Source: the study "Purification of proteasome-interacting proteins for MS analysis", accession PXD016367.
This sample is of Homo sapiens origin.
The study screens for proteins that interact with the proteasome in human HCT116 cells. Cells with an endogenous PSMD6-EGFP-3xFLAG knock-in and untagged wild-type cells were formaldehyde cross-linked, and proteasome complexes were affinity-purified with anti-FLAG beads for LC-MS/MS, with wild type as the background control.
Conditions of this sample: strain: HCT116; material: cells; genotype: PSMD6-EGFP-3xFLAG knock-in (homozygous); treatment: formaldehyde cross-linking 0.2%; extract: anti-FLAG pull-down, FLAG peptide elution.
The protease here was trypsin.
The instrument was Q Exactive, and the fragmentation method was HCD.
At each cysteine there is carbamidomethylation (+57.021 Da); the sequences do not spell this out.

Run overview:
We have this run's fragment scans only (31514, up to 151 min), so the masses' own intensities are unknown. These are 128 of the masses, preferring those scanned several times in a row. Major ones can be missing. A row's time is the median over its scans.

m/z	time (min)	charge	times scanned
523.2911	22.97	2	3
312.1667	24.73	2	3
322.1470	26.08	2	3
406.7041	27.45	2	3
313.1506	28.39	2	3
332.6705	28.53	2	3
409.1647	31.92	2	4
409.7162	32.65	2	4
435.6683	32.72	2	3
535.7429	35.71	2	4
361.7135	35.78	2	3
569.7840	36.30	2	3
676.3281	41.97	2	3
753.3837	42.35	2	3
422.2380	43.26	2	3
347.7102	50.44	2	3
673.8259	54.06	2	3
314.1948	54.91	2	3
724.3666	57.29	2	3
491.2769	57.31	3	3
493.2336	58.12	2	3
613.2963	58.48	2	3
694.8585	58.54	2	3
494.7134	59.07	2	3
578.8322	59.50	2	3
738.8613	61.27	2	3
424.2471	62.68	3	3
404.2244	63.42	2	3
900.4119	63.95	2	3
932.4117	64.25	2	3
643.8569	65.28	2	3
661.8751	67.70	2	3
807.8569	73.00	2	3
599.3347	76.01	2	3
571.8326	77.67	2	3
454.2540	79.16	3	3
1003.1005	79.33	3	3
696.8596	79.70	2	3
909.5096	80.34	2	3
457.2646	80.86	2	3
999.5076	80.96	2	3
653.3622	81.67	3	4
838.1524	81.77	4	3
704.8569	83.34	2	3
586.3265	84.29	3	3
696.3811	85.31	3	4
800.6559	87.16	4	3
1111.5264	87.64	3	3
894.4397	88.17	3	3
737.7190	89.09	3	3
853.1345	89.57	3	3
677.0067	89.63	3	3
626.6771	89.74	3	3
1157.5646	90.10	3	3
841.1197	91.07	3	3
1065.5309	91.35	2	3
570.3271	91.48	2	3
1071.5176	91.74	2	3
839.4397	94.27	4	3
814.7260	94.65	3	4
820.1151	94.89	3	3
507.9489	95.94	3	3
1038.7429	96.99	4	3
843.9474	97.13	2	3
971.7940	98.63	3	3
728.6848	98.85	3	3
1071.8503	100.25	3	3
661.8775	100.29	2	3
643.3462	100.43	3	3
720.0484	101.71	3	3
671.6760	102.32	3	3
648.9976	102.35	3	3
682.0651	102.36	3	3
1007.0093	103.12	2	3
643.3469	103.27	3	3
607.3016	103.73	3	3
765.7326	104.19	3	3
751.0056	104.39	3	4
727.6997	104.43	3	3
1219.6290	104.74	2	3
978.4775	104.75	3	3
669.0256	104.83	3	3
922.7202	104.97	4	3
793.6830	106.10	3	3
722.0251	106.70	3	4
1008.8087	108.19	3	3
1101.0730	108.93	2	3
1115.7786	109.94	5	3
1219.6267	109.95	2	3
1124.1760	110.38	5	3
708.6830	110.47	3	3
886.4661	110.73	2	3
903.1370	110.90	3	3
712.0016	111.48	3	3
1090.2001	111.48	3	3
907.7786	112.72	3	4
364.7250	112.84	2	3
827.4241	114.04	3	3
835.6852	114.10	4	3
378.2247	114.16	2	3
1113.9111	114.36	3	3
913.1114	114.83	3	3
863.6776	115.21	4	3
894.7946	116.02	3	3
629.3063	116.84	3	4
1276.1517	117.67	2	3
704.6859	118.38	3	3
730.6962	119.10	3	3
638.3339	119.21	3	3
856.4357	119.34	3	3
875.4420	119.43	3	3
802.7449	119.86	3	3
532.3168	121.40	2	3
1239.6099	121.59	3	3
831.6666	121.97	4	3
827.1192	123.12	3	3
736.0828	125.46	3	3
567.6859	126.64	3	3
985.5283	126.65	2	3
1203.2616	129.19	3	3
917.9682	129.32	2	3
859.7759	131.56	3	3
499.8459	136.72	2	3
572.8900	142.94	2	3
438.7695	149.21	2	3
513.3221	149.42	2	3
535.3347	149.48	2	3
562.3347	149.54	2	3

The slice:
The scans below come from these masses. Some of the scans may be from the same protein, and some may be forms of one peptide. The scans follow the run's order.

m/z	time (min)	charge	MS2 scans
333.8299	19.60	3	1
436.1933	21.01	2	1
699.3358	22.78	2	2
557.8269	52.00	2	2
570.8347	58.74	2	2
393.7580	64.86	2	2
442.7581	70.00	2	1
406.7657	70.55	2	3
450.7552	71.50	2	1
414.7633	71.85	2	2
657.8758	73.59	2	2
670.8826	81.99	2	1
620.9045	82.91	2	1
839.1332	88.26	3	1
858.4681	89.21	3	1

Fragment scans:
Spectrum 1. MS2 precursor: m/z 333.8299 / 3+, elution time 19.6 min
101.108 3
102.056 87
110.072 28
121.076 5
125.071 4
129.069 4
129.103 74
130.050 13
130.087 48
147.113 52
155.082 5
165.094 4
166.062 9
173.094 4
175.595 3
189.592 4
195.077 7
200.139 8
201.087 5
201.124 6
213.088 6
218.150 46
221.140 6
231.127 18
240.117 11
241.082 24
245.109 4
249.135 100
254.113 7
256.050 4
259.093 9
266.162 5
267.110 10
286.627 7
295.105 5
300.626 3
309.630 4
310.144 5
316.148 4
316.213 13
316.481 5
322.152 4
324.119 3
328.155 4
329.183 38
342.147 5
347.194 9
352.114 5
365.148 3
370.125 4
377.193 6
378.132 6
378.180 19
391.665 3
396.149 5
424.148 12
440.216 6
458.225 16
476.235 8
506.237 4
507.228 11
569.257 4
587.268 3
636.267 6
ID: KHEEEEAK (0.99)
Source protein: Proteasome subunit alpha type-4 (PSMA4, P25789)
Assigned peaks: 147.113 -> y1+ | 218.150 -> y2+ | 347.194 -> y3+ | 476.235 -> y4+ | 266.162 -> b2+ | 129.103 -> y1-H2O+ | 130.087 -> y1-NH3+ | 200.139 -> y2-H2O+ | 201.124 -> y2-NH3+ | 329.183 -> y3-H2O+ | 165.094 -> y3-H2O++ | 458.225 -> y4-H2O+ | 587.268 -> y5-H2O+ | 249.135 -> b2-NH3+ | 125.071 -> b2-NH3++ | 377.193 -> b3-H2O+ | 378.180 -> b3-NH3+ | 189.592 -> b3-NH3++ | 506.237 -> b4-H2O+ | 254.113 -> b4-NH3++ | 636.267 -> b5-NH3+ | 101.108 -> a1+ | 328.155 -> precursor-NH3+++ | 173.094 -> int. EA-CO | 201.087 -> int. EA | 241.082 -> int. EE-H2O | 259.093 -> int. EE | 267.110 -> int. HE | 396.149 -> int. HEE | 102.056 -> imm(E) | 110.072 -> imm(H)

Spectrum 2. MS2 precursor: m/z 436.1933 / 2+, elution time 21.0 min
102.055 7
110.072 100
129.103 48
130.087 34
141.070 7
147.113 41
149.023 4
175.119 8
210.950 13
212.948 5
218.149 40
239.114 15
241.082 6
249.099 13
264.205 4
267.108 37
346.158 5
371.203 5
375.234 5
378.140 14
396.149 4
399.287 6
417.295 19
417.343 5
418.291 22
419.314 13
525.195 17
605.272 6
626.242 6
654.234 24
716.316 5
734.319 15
ID: HEEEEAK (0.99)
Source protein: Proteasome subunit alpha type-4 (PSMA4, P25789)
Assigned peaks: 147.113 -> y1+ | 218.149 -> y2+ | 605.272 -> y5+ | 734.319 -> y6+ | 267.108 -> b2+ | 396.149 -> b3+ | 525.195 -> b4+ | 654.234 -> b5+ | 129.103 -> y1-H2O+ | 130.087 -> y1-NH3+ | 716.316 -> y6-H2O+ | 249.099 -> b2-H2O+ | 378.140 -> b3-H2O+ | 239.114 -> a2+ | 626.242 -> a5+ | 102.055 -> imm(E) | 110.072 -> imm(H)

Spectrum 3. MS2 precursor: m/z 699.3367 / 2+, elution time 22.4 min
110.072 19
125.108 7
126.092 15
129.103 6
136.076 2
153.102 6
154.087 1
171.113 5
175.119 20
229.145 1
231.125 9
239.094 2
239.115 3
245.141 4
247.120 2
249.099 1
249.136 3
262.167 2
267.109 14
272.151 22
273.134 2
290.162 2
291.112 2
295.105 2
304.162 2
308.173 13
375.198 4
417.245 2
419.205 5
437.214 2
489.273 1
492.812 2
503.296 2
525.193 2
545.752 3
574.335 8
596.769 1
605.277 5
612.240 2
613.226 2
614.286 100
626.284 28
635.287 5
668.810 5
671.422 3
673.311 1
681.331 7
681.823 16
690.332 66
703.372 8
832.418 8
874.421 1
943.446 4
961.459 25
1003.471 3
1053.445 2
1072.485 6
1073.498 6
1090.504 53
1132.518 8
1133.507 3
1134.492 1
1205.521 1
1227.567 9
ID: [Acetyl]-KHEEEEAKAER (0.90)
Source protein: Proteasome subunit alpha type-4 (PSMA4, P25789)
Assigned peaks: 175.119 -> y1+ | 304.162 -> y2+ | 375.198 -> y3+ | 503.296 -> y4+ | 574.335 -> y5+ | 703.372 -> y6+ | 832.418 -> y7+ | 961.459 -> y8+ | 1090.504 -> y9+ | 545.752 -> y9++ | 1227.567 -> y10+ | 614.286 -> y10++ | 171.113 -> b1+ | 308.173 -> b2+ | 437.214 -> b3+ | 943.446 -> y8-H2O+ | 1072.485 -> y9-H2O+ | 605.277 -> y10-H2O++ | 290.162 -> b2-H2O+ | 419.205 -> b3-H2O+ | 690.332 -> precursor-H2O++ | 239.115 -> int. HE-CO | 249.099 -> int. HE-H2O | 267.109 -> int. HE | 525.193 -> int. HEEE | 110.072 -> imm(H) | 1073.498 -> y9-H2O+ isotope

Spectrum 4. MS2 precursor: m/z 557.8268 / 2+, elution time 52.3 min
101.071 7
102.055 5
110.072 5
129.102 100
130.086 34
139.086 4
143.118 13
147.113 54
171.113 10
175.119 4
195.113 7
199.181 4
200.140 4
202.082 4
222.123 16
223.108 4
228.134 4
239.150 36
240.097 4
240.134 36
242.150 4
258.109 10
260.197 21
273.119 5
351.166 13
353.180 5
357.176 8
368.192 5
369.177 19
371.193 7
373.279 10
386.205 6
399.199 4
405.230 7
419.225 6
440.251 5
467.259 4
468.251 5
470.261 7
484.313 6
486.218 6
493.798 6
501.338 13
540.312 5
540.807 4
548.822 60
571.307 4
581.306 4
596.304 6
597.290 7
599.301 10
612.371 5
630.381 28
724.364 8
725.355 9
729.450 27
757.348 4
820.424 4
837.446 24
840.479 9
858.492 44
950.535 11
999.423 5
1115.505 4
ID: QKEVEQLIK (0.99)
Source protein: Proteasome subunit alpha type-4 (PSMA4, P25789)
Assigned peaks: 147.113 -> y1+ | 260.197 -> y2+ | 373.279 -> y3+ | 501.338 -> y4+ | 630.381 -> y5+ | 729.450 -> y6+ | 858.492 -> y7+ | 493.798 -> y8++ | 386.205 -> b3+ | 129.102 -> y1-H2O+ | 130.086 -> y1-NH3+ | 484.313 -> y4-NH3+ | 612.371 -> y5-H2O+ | 840.479 -> y7-H2O+ | 239.150 -> b2-H2O+ | 240.134 -> b2-NH3+ | 368.192 -> b3-H2O+ | 369.177 -> b3-NH3+ | 467.259 -> b4-H2O+ | 596.304 -> b5-H2O+ | 597.290 -> b5-NH3+ | 724.364 -> b6-H2O+ | 837.446 -> b7-H2O+ | 419.225 -> b7-H2O++ | 950.535 -> b8-H2O+ | 101.071 -> a1+ | 548.822 -> precursor-H2O++ | 240.097 -> int. EQ-H2O | 242.150 -> int. QL | 258.109 -> int. EQ | 353.180 -> int. EQL-H2O | 357.176 -> int. VEQ | 371.193 -> int. EQL | 470.261 -> int. VEQL | 486.218 -> int. EVEQ | 102.055 -> imm(E)

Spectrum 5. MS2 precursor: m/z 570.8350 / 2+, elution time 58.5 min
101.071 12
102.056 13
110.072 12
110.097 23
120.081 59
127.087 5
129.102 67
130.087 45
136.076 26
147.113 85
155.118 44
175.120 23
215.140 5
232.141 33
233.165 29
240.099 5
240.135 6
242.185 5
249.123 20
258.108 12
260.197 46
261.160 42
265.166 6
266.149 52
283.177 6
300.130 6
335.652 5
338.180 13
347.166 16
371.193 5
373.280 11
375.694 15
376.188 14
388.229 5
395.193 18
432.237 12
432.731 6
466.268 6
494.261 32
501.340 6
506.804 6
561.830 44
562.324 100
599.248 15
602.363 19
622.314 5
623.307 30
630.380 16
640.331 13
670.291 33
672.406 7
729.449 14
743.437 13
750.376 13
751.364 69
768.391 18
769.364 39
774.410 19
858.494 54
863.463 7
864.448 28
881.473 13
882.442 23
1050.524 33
Relative to scan 4, the neutral mass is about 26.02 Da heavier. The peaks in common include that scan's y1+, y2+, y3+, y4+, y5+, y6+ and y7+.
ID: [Delta:H(2)C(2)]-QKEVEQLIK (0.70)
Source protein: Proteasome subunit alpha type-4 (PSMA4, P25789), if the peptide is right
Assigned peaks: 147.113 -> y1+ | 260.197 -> y2+ | 373.280 -> y3+ | 501.340 -> y4+ | 630.380 -> y5+ | 729.449 -> y6+ | 858.494 -> y7+ | 283.177 -> b2+ | 640.331 -> b5+ | 768.391 -> b6+ | 881.473 -> b7+ | 129.102 -> y1-H2O+ | 130.087 -> y1-NH3+ | 242.185 -> y2-H2O+ | 265.166 -> b2-H2O+ | 266.149 -> b2-NH3+ | 395.193 -> b3-NH3+ | 494.261 -> b4-NH3+ | 623.307 -> b5-NH3+ | 750.376 -> b6-H2O+ | 751.364 -> b6-NH3+ | 375.694 -> b6-H2O++ | 376.188 -> b6-NH3++ | 863.463 -> b7-H2O+ | 864.448 -> b7-NH3+ | 432.237 -> b7-H2O++ | 432.731 -> b7-NH3++ | 127.087 -> a1+ | 561.830 -> precursor-H2O++ | 562.324 -> precursor-NH3++ | 240.099 -> int. EQ-H2O | 258.108 -> int. EQ | 371.193 -> int. EQL | 101.071 -> imm(Q) | 102.056 -> imm(E)

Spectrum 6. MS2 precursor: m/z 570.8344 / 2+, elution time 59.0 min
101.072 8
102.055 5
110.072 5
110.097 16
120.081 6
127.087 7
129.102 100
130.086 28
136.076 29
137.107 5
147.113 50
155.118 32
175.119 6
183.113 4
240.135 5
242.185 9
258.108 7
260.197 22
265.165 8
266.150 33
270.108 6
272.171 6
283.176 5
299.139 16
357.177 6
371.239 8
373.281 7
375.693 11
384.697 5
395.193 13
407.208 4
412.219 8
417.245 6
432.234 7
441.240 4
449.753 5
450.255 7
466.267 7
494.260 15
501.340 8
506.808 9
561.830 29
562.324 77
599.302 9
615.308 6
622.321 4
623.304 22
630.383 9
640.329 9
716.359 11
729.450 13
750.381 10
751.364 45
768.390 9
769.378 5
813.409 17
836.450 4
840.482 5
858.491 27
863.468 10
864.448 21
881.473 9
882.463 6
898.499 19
Relative to scan 4, the neutral mass is about 26.02 Da heavier. Shared peaks include that scan's y1+, y2+, y3+, y4+, y5+, y6+ and y7+. Moved by the same mass: that scan's b3+ to 412.219.
ID: [Delta:H(2)C(2)]-QKEVEQLIK (0.70)
Source protein: Proteasome subunit alpha type-4 (PSMA4, P25789), if the peptide is right
Assigned peaks: 147.113 -> y1+ | 260.197 -> y2+ | 373.281 -> y3+ | 501.340 -> y4+ | 630.383 -> y5+ | 729.450 -> y6+ | 858.491 -> y7+ | 283.176 -> b2+ | 412.219 -> b3+ | 640.329 -> b5+ | 768.390 -> b6+ | 384.697 -> b6++ | 881.473 -> b7+ | 441.240 -> b7++ | 129.102 -> y1-H2O+ | 130.086 -> y1-NH3+ | 242.185 -> y2-H2O+ | 840.482 -> y7-H2O+ | 265.165 -> b2-H2O+ | 266.150 -> b2-NH3+ | 395.193 -> b3-NH3+ | 494.260 -> b4-NH3+ | 622.321 -> b5-H2O+ | 623.304 -> b5-NH3+ | 750.381 -> b6-H2O+ | 751.364 -> b6-NH3+ | 375.693 -> b6-H2O++ | 863.468 -> b7-H2O+ | 864.448 -> b7-NH3+ | 432.234 -> b7-H2O++ | 127.087 -> a1+ | 561.830 -> precursor-H2O++ | 562.324 -> precursor-NH3++ | 258.108 -> int. EQ | 357.177 -> int. VEQ | 101.072 -> imm(Q) | 102.055 -> imm(E)

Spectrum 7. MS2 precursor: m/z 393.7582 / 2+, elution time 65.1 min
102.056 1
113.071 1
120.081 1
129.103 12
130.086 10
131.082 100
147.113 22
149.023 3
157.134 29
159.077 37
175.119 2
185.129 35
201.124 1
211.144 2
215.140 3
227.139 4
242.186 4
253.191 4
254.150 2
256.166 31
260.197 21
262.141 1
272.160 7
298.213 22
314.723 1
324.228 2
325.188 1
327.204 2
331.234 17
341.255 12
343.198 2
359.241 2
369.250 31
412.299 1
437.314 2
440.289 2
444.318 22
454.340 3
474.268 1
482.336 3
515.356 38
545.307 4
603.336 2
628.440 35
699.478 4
ID: SALALAIK (0.99)
Source protein: Proteasome subunit alpha type-4 (PSMA4, P25789)
Assigned peaks: 147.113 -> y1+ | 260.197 -> y2+ | 331.234 -> y3+ | 444.318 -> y4+ | 515.356 -> y5+ | 628.440 -> y6+ | 314.723 -> y6++ | 699.478 -> y7+ | 159.077 -> b2+ | 272.160 -> b3+ | 343.198 -> b4+ | 129.103 -> y1-H2O+ | 130.086 -> y1-NH3+ | 242.186 -> y2-H2O+ | 254.150 -> b3-H2O+ | 325.188 -> b4-H2O+ | 131.082 -> a2+ | 157.134 -> int. AL-CO | 185.129 -> int. AL | 256.166 -> int. ALA | 298.213 -> int. LAL | 369.250 -> int. ALAL

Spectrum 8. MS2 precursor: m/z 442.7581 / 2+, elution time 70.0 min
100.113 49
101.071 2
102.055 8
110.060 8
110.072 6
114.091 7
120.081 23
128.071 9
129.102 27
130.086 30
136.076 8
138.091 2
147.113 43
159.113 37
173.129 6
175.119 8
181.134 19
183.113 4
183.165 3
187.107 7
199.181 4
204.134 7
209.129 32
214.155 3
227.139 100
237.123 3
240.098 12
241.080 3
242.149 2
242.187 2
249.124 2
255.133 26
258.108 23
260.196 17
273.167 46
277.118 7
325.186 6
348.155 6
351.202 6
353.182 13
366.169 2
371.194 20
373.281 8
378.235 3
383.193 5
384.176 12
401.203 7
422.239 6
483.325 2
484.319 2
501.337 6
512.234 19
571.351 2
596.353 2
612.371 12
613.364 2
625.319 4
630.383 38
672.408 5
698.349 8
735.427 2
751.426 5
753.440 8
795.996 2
Compared with scan 4, this peptide measures about 230.14 Da lighter. Recurring here: that scan's y1+, y2+, y3+, y4+ and y5+.
ID: [Delta:H(2)C(2)]-EVEQLIK (0.85)
Source protein: Proteasome subunit alpha type-4 (PSMA4, P25789)
Assigned peaks: 147.113 -> y1+ | 260.196 -> y2+ | 373.281 -> y3+ | 501.337 -> y4+ | 630.383 -> y5+ | 255.133 -> b2+ | 384.176 -> b3+ | 512.234 -> b4+ | 625.319 -> b5+ | 129.102 -> y1-H2O+ | 130.086 -> y1-NH3+ | 242.187 -> y2-H2O+ | 483.325 -> y4-H2O+ | 612.371 -> y5-H2O+ | 237.123 -> b2-H2O+ | 366.169 -> b3-H2O+ | 128.071 -> a1+ | 227.139 -> a2+ | 214.155 -> int. QL-CO | 240.098 -> int. EQ-H2O | 242.149 -> int. QL | 258.108 -> int. EQ | 353.182 -> int. EQL-H2O | 371.194 -> int. EQL | 101.071 -> imm(Q) | 102.055 -> imm(E)

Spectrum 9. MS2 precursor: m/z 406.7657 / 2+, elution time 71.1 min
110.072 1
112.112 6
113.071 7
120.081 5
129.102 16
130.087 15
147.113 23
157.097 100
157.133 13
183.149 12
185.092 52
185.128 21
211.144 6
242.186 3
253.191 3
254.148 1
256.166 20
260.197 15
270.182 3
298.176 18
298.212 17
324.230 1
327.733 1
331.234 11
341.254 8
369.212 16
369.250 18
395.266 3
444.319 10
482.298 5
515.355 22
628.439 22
Relative to scan 7, the neutral mass is about 26.01 Da heavier. The peaks in common include that scan's y1+, y2+, y3+, y4+, y5+ and y6+. Moved by the same mass: scan 7's b2+ to 185.092, b3+ to 298.176, b4+ to 369.212.
ID: [Delta:H(2)C(2)]-SALALAIK (0.85)
Source protein: Proteasome subunit alpha type-4 (PSMA4, P25789)
Assigned peaks: 147.113 -> y1+ | 260.197 -> y2+ | 331.234 -> y3+ | 444.319 -> y4+ | 515.355 -> y5+ | 628.439 -> y6+ | 185.092 -> b2+ | 298.176 -> b3+ | 369.212 -> b4+ | 482.298 -> b5+ | 129.102 -> y1-H2O+ | 130.087 -> y1-NH3+ | 242.186 -> y2-H2O+ | 157.097 -> a2+ | 270.182 -> a3+ | 157.133 -> int. AL-CO | 185.128 -> int. AL | 256.166 -> int. ALA | 298.212 -> int. LAL | 369.250 -> int. ALAL

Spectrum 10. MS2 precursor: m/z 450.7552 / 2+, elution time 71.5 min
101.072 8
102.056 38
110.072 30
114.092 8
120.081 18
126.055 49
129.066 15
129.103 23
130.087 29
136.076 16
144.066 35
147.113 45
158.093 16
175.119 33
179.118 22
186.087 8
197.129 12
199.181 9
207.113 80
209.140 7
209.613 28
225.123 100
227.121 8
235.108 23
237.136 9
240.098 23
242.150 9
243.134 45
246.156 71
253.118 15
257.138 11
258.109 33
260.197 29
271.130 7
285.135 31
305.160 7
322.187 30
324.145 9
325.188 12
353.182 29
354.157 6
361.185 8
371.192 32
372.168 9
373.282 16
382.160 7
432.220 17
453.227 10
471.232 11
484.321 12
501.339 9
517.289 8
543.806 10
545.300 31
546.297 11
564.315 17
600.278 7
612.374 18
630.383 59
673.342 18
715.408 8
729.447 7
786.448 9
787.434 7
Compared with scan 8, this peptide measures about 15.99 Da heavier. Shared peaks include that scan's y1+, y2+, y3+, y4+ and y5+. Shifted by that mass: that scan's b2+ to 271.130.
ID: [Acetyl]-EVEQLIK (0.80)
Source protein: Proteasome subunit alpha type-4 (PSMA4, P25789), if the peptide is right
Assigned peaks: 147.113 -> y1+ | 260.197 -> y2+ | 373.282 -> y3+ | 501.339 -> y4+ | 630.383 -> y5+ | 729.447 -> y6+ | 271.130 -> b2+ | 129.103 -> y1-H2O+ | 130.087 -> y1-NH3+ | 612.374 -> y5-H2O+ | 253.118 -> b2-H2O+ | 382.160 -> b3-H2O+ | 144.066 -> a1+ | 243.134 -> a2+ | 353.182 -> int. EQL-H2O | 371.192 -> int. EQL | 101.072 -> imm(Q) | 102.056 -> imm(E)

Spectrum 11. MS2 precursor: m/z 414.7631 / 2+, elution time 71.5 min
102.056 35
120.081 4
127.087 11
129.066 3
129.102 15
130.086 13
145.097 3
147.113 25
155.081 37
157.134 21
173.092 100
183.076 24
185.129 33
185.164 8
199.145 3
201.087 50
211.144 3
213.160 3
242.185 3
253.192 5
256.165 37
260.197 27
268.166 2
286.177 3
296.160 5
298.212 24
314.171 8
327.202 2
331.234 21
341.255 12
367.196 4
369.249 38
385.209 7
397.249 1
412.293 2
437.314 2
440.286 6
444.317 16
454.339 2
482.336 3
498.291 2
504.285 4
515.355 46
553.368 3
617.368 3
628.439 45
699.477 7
Against scan 7, this peptide measures about 42.01 Da heavier. Recurring here: that scan's y1+, y2+, y3+, y4+, y5+, y6+ and y7+. Shifted by that mass: scan 7's b2+ to 201.087, b3+ to 314.171, b4+ to 385.209.
ID: [Acetyl]-SALALAIK (0.80)
Source protein: Proteasome subunit alpha type-4 (PSMA4, P25789), if the peptide is right
Assigned peaks: 147.113 -> y1+ | 260.197 -> y2+ | 331.234 -> y3+ | 444.317 -> y4+ | 515.355 -> y5+ | 628.439 -> y6+ | 699.477 -> y7+ | 201.087 -> b2+ | 314.171 -> b3+ | 385.209 -> b4+ | 498.291 -> b5+ | 129.102 -> y1-H2O+ | 130.086 -> y1-NH3+ | 242.185 -> y2-H2O+ | 183.076 -> b2-H2O+ | 296.160 -> b3-H2O+ | 367.196 -> b4-H2O+ | 102.056 -> a1+ | 173.092 -> a2+ | 286.177 -> a3+ | 157.134 -> int. AL-CO | 185.129 -> int. AL | 256.165 -> int. ALA | 298.212 -> int. LAL | 369.249 -> int. ALAL

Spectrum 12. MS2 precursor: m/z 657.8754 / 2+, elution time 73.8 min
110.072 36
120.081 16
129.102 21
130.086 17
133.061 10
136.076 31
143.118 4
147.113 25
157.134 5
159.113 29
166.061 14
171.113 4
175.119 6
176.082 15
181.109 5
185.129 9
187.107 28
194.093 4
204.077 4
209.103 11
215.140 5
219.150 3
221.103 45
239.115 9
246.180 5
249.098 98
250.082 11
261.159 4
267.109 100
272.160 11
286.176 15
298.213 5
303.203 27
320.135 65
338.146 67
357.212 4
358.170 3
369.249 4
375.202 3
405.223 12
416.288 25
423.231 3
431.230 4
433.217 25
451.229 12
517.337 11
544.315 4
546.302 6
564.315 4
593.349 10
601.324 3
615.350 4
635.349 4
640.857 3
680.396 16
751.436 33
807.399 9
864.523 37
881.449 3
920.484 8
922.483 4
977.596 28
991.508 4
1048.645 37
ID: EHALLAYTLGVK (0.99)
Source protein: Elongation factor 1-alpha 1 (EEF1A1, P68104) (or a close relative)
Assigned peaks: 147.113 -> y1+ | 246.180 -> y2+ | 303.203 -> y3+ | 416.288 -> y4+ | 517.337 -> y5+ | 680.396 -> y6+ | 751.436 -> y7+ | 864.523 -> y8+ | 977.596 -> y9+ | 1048.645 -> y10+ | 593.349 -> y11++ | 267.109 -> b2+ | 338.146 -> b3+ | 451.229 -> b4+ | 564.315 -> b5+ | 635.349 -> b6+ | 129.102 -> y1-H2O+ | 130.086 -> y1-NH3+ | 286.176 -> y3-NH3+ | 249.098 -> b2-H2O+ | 320.135 -> b3-H2O+ | 433.217 -> b4-H2O+ | 546.302 -> b5-H2O+ | 881.449 -> b8-H2O+ | 239.115 -> a2+ | 143.118 -> int. LG-CO | 157.134 -> int. AL-CO | 171.113 -> int. LG | 181.109 -> int. HA-CO | 185.129 -> int. AL | 209.103 -> int. HA | 215.140 -> int. TL | 272.160 -> int. TLG | 298.213 -> int. ALL | 369.249 -> int. ALLA | 110.072 -> imm(H) | 136.076 -> imm(Y)

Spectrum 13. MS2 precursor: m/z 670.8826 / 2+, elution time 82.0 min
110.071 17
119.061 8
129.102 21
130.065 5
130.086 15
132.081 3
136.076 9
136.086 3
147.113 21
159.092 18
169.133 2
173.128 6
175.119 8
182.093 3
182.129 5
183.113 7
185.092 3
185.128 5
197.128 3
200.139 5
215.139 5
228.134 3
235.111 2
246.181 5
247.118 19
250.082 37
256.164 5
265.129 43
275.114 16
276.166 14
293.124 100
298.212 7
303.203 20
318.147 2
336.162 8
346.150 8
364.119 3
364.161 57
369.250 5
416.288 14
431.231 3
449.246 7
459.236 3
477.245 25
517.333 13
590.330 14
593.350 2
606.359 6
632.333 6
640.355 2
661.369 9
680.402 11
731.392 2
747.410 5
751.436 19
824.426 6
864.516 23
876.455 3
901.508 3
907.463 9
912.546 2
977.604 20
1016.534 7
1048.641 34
Against scan 12, this peptide measures about 26.01 Da heavier. Shared peaks include that scan's y4+, y5+, y6+, y7+, y8+, y9+, y10+ and y11++. Shifted by that mass: scan 12's b2+ to 293.124, b3+ to 364.161, b4+ to 477.245, b5+ to 590.330, b6+ to 661.369.
ID: [Delta:H(2)C(2)]-EHALLAYTLGVK (0.85)
Source protein: Elongation factor 1-alpha 1 (EEF1A1, P68104) (or a close relative)
Assigned peaks: 147.113 -> y1+ | 246.181 -> y2+ | 303.203 -> y3+ | 416.288 -> y4+ | 517.333 -> y5+ | 680.402 -> y6+ | 751.436 -> y7+ | 864.516 -> y8+ | 977.604 -> y9+ | 1048.641 -> y10+ | 593.350 -> y11++ | 293.124 -> b2+ | 364.161 -> b3+ | 477.245 -> b4+ | 590.330 -> b5+ | 661.369 -> b6+ | 824.426 -> b7+ | 129.102 -> y1-H2O+ | 130.086 -> y1-NH3+ | 275.114 -> b2-H2O+ | 346.150 -> b3-H2O+ | 459.236 -> b4-H2O+ | 907.463 -> b8-H2O+ | 265.129 -> a2+ | 336.162 -> a3+ | 185.128 -> int. AL | 197.128 -> int. TL-H2O | 215.139 -> int. TL | 298.212 -> int. ALL | 369.250 -> int. ALLA | 110.071 -> imm(H) | 136.076 -> imm(Y)

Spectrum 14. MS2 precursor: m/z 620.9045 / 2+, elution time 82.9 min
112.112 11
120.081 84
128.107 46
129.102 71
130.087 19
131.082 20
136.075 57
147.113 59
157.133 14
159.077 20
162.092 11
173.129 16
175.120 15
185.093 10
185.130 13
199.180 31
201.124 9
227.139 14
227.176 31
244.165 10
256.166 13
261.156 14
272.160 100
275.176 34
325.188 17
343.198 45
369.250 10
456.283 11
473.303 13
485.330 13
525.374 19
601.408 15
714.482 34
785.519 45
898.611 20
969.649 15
Compared with scan 7, this peptide measures about 454.29 Da heavier. The peaks in common include scan 7's b2+, b3+, b4+ and y1+. Shifted by that mass: that scan's y2+ to 714.482 (y6+ here), y3+ to 785.519 (y7+ here), y4+ to 898.611 (y8+ here), y5+ to 969.649 (y9+ here).
ID: SALALAIKVLNK (0.99)
Source protein: Proteasome subunit alpha type-4 (PSMA4, P25789)
Assigned peaks: 147.113 -> y1+ | 261.156 -> y2+ | 473.303 -> y4+ | 601.408 -> y5+ | 714.482 -> y6+ | 785.519 -> y7+ | 898.611 -> y8+ | 969.649 -> y9+ | 485.330 -> y9++ | 159.077 -> b2+ | 272.160 -> b3+ | 343.198 -> b4+ | 456.283 -> b5+ | 129.102 -> y1-H2O+ | 130.087 -> y1-NH3+ | 325.188 -> b4-H2O+ | 131.082 -> a2+ | 244.165 -> a3+ | 157.133 -> int. AL-CO | 185.130 -> int. AL | 256.166 -> int. ALA | 369.250 -> int. ALAL

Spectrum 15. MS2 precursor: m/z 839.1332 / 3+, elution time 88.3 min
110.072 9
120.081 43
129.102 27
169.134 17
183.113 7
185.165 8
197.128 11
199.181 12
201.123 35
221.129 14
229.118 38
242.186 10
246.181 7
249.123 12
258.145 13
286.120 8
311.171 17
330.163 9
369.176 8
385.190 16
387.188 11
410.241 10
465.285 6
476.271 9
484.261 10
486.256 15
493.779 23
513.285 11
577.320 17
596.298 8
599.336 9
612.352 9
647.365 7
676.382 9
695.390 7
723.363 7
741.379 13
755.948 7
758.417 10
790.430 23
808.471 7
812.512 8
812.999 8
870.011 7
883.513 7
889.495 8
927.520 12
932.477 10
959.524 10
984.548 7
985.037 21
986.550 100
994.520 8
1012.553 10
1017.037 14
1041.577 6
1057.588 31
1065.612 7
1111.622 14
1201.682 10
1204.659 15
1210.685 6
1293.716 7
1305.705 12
ID: VETGVLKPGMVVTFAPVNVTTEVK (0.99)
Source protein: Elongation factor 1-alpha 1 (EEF1A1, P68104) (or a close relative)
Assigned peaks: 246.181 -> y2+ | 476.271 -> y4+ | 577.320 -> y5+ | 676.382 -> y6+ | 790.430 -> y7+ | 889.495 -> y8+ | 986.550 -> y9+ | 493.779 -> y9++ | 1057.588 -> y10+ | 1204.659 -> y11+ | 1305.705 -> y12+ | 229.118 -> b2+ | 330.163 -> b3+ | 387.188 -> b4+ | 486.256 -> b5+ | 599.336 -> b6+ | 1012.553 -> b10+ | 1111.622 -> b11+ | 1210.685 -> b12+ | 129.102 -> y1-H2O+ | 369.176 -> b4-H2O+ | 1293.716 -> b13-H2O+ | 647.365 -> b13-H2O++ | 201.123 -> a2+ | 984.548 -> a10+ | 169.134 -> int. PV-CO | 197.128 -> int. PV | 221.129 -> int. TF-CO | 242.186 -> int. LK | 249.123 -> int. TF | 258.145 -> int. TGV | 286.120 -> int. PGM | 311.171 -> int. PVN | 385.190 -> int. PGMV | 410.241 -> int. PVNV | 484.261 -> int. PGMVV | 120.081 -> imm(F)

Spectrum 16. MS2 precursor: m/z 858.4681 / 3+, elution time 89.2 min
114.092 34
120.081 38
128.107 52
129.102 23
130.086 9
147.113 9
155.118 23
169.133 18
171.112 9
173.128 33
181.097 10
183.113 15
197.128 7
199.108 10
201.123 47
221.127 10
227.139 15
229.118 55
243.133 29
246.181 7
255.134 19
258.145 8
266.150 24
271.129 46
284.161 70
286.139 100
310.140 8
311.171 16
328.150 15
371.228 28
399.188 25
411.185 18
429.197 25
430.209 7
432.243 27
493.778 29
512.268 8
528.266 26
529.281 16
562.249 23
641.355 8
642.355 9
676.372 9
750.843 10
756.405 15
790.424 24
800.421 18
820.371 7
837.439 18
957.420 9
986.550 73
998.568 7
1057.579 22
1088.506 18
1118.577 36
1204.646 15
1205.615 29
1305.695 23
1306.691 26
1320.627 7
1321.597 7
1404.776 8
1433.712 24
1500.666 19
Compared with scan 15, this peptide measures about 58.00 Da heavier. Recurring here: that scan's y2+, y7+, y9+, y9++, y10+, y11+ and y12+.
ID: [Acetyl]-VETGVLKPGM[Oxidation]VVTFAPVNVTTEVK (0.70) / [Acetyl]-VETGVLKP[Oxidation]GMVVTFAPVNVTTEVK (0.15)
The peaks do not settle the modification site.
Source protein: Elongation factor 1-alpha 1 (EEF1A1, P68104) (or a close relative)
Assigned peaks, assuming the first: 147.113 -> y1+ | 246.181 -> y2+ | 790.424 -> y7+ | 986.550 -> y9+ | 493.778 -> y9++ | 1057.579 -> y10+ | 1204.646 -> y11+ | 1305.695 -> y12+ | 1404.776 -> y13+ | 271.129 -> b2+ | 429.197 -> b4+ | 528.266 -> b5+ | 641.355 -> b6+ | 129.102 -> y1-H2O+ | 130.086 -> y1-NH3+ | 411.185 -> b4-H2O+ | 676.372 -> b13-H2O++ | 1205.615 -> b23-NH3++ | 114.092 -> a1+ | 243.133 -> a2+ | 258.145 -> int. TGV | 311.171 -> int. PVN | 371.228 -> int. TGVL | 430.209 -> int. KPGM[Oxidation] | 120.081 -> imm(F) | 1306.691 -> y12+ isotope

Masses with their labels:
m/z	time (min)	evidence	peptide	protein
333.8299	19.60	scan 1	KHEEEEAK	PSMA4
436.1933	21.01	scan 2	HEEEEAK	PSMA4
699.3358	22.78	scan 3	[Acetyl]-KHEEEEAKAER	PSMA4
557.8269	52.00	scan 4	QKEVEQLIK	PSMA4
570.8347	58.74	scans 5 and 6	[Delta:H(2)C(2)]-QKEVEQLIK (uncertain)	PSMA4, if the peptide is right
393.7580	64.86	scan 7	SALALAIK	PSMA4
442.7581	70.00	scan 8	[Delta:H(2)C(2)]-EVEQLIK	PSMA4
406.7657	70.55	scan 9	[Delta:H(2)C(2)]-SALALAIK	PSMA4
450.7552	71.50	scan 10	[Acetyl]-EVEQLIK (uncertain)	PSMA4, if the peptide is right
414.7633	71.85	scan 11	[Acetyl]-SALALAIK (uncertain)	PSMA4, if the peptide is right
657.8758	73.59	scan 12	EHALLAYTLGVK	EEF1A1 (or a close relative)
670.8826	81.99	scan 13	[Delta:H(2)C(2)]-EHALLAYTLGVK	EEF1A1 (or a close relative)
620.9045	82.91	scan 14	SALALAIKVLNK	PSMA4
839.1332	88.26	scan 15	VETGVLKPGMVVTFAPVNVTTEVK	EEF1A1 (or a close relative)
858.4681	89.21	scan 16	[Acetyl]-VETGVLKPGM[Oxidation]VVTFAPVNVTTEVK (site uncertain)	EEF1A1 (or a close relative)

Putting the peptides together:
- Scans 1, 2, 3, 4, 7, 8, 9 and 14: 7 peptides of Proteasome subunit alpha type-4 (PSMA4, P25789). These scans cover residues 188-199 and 230-249 of its 261 residues. Scans 5, 6, 10 and 11 may belong here too.
- Scans 12, 13, 15 and 16: 2 peptides of Elongation factor 1-alpha 1 (EEF1A1, P68104). These scans cover residues 135-146 and 267-290 of its 462 residues. Each could also come from a close relative.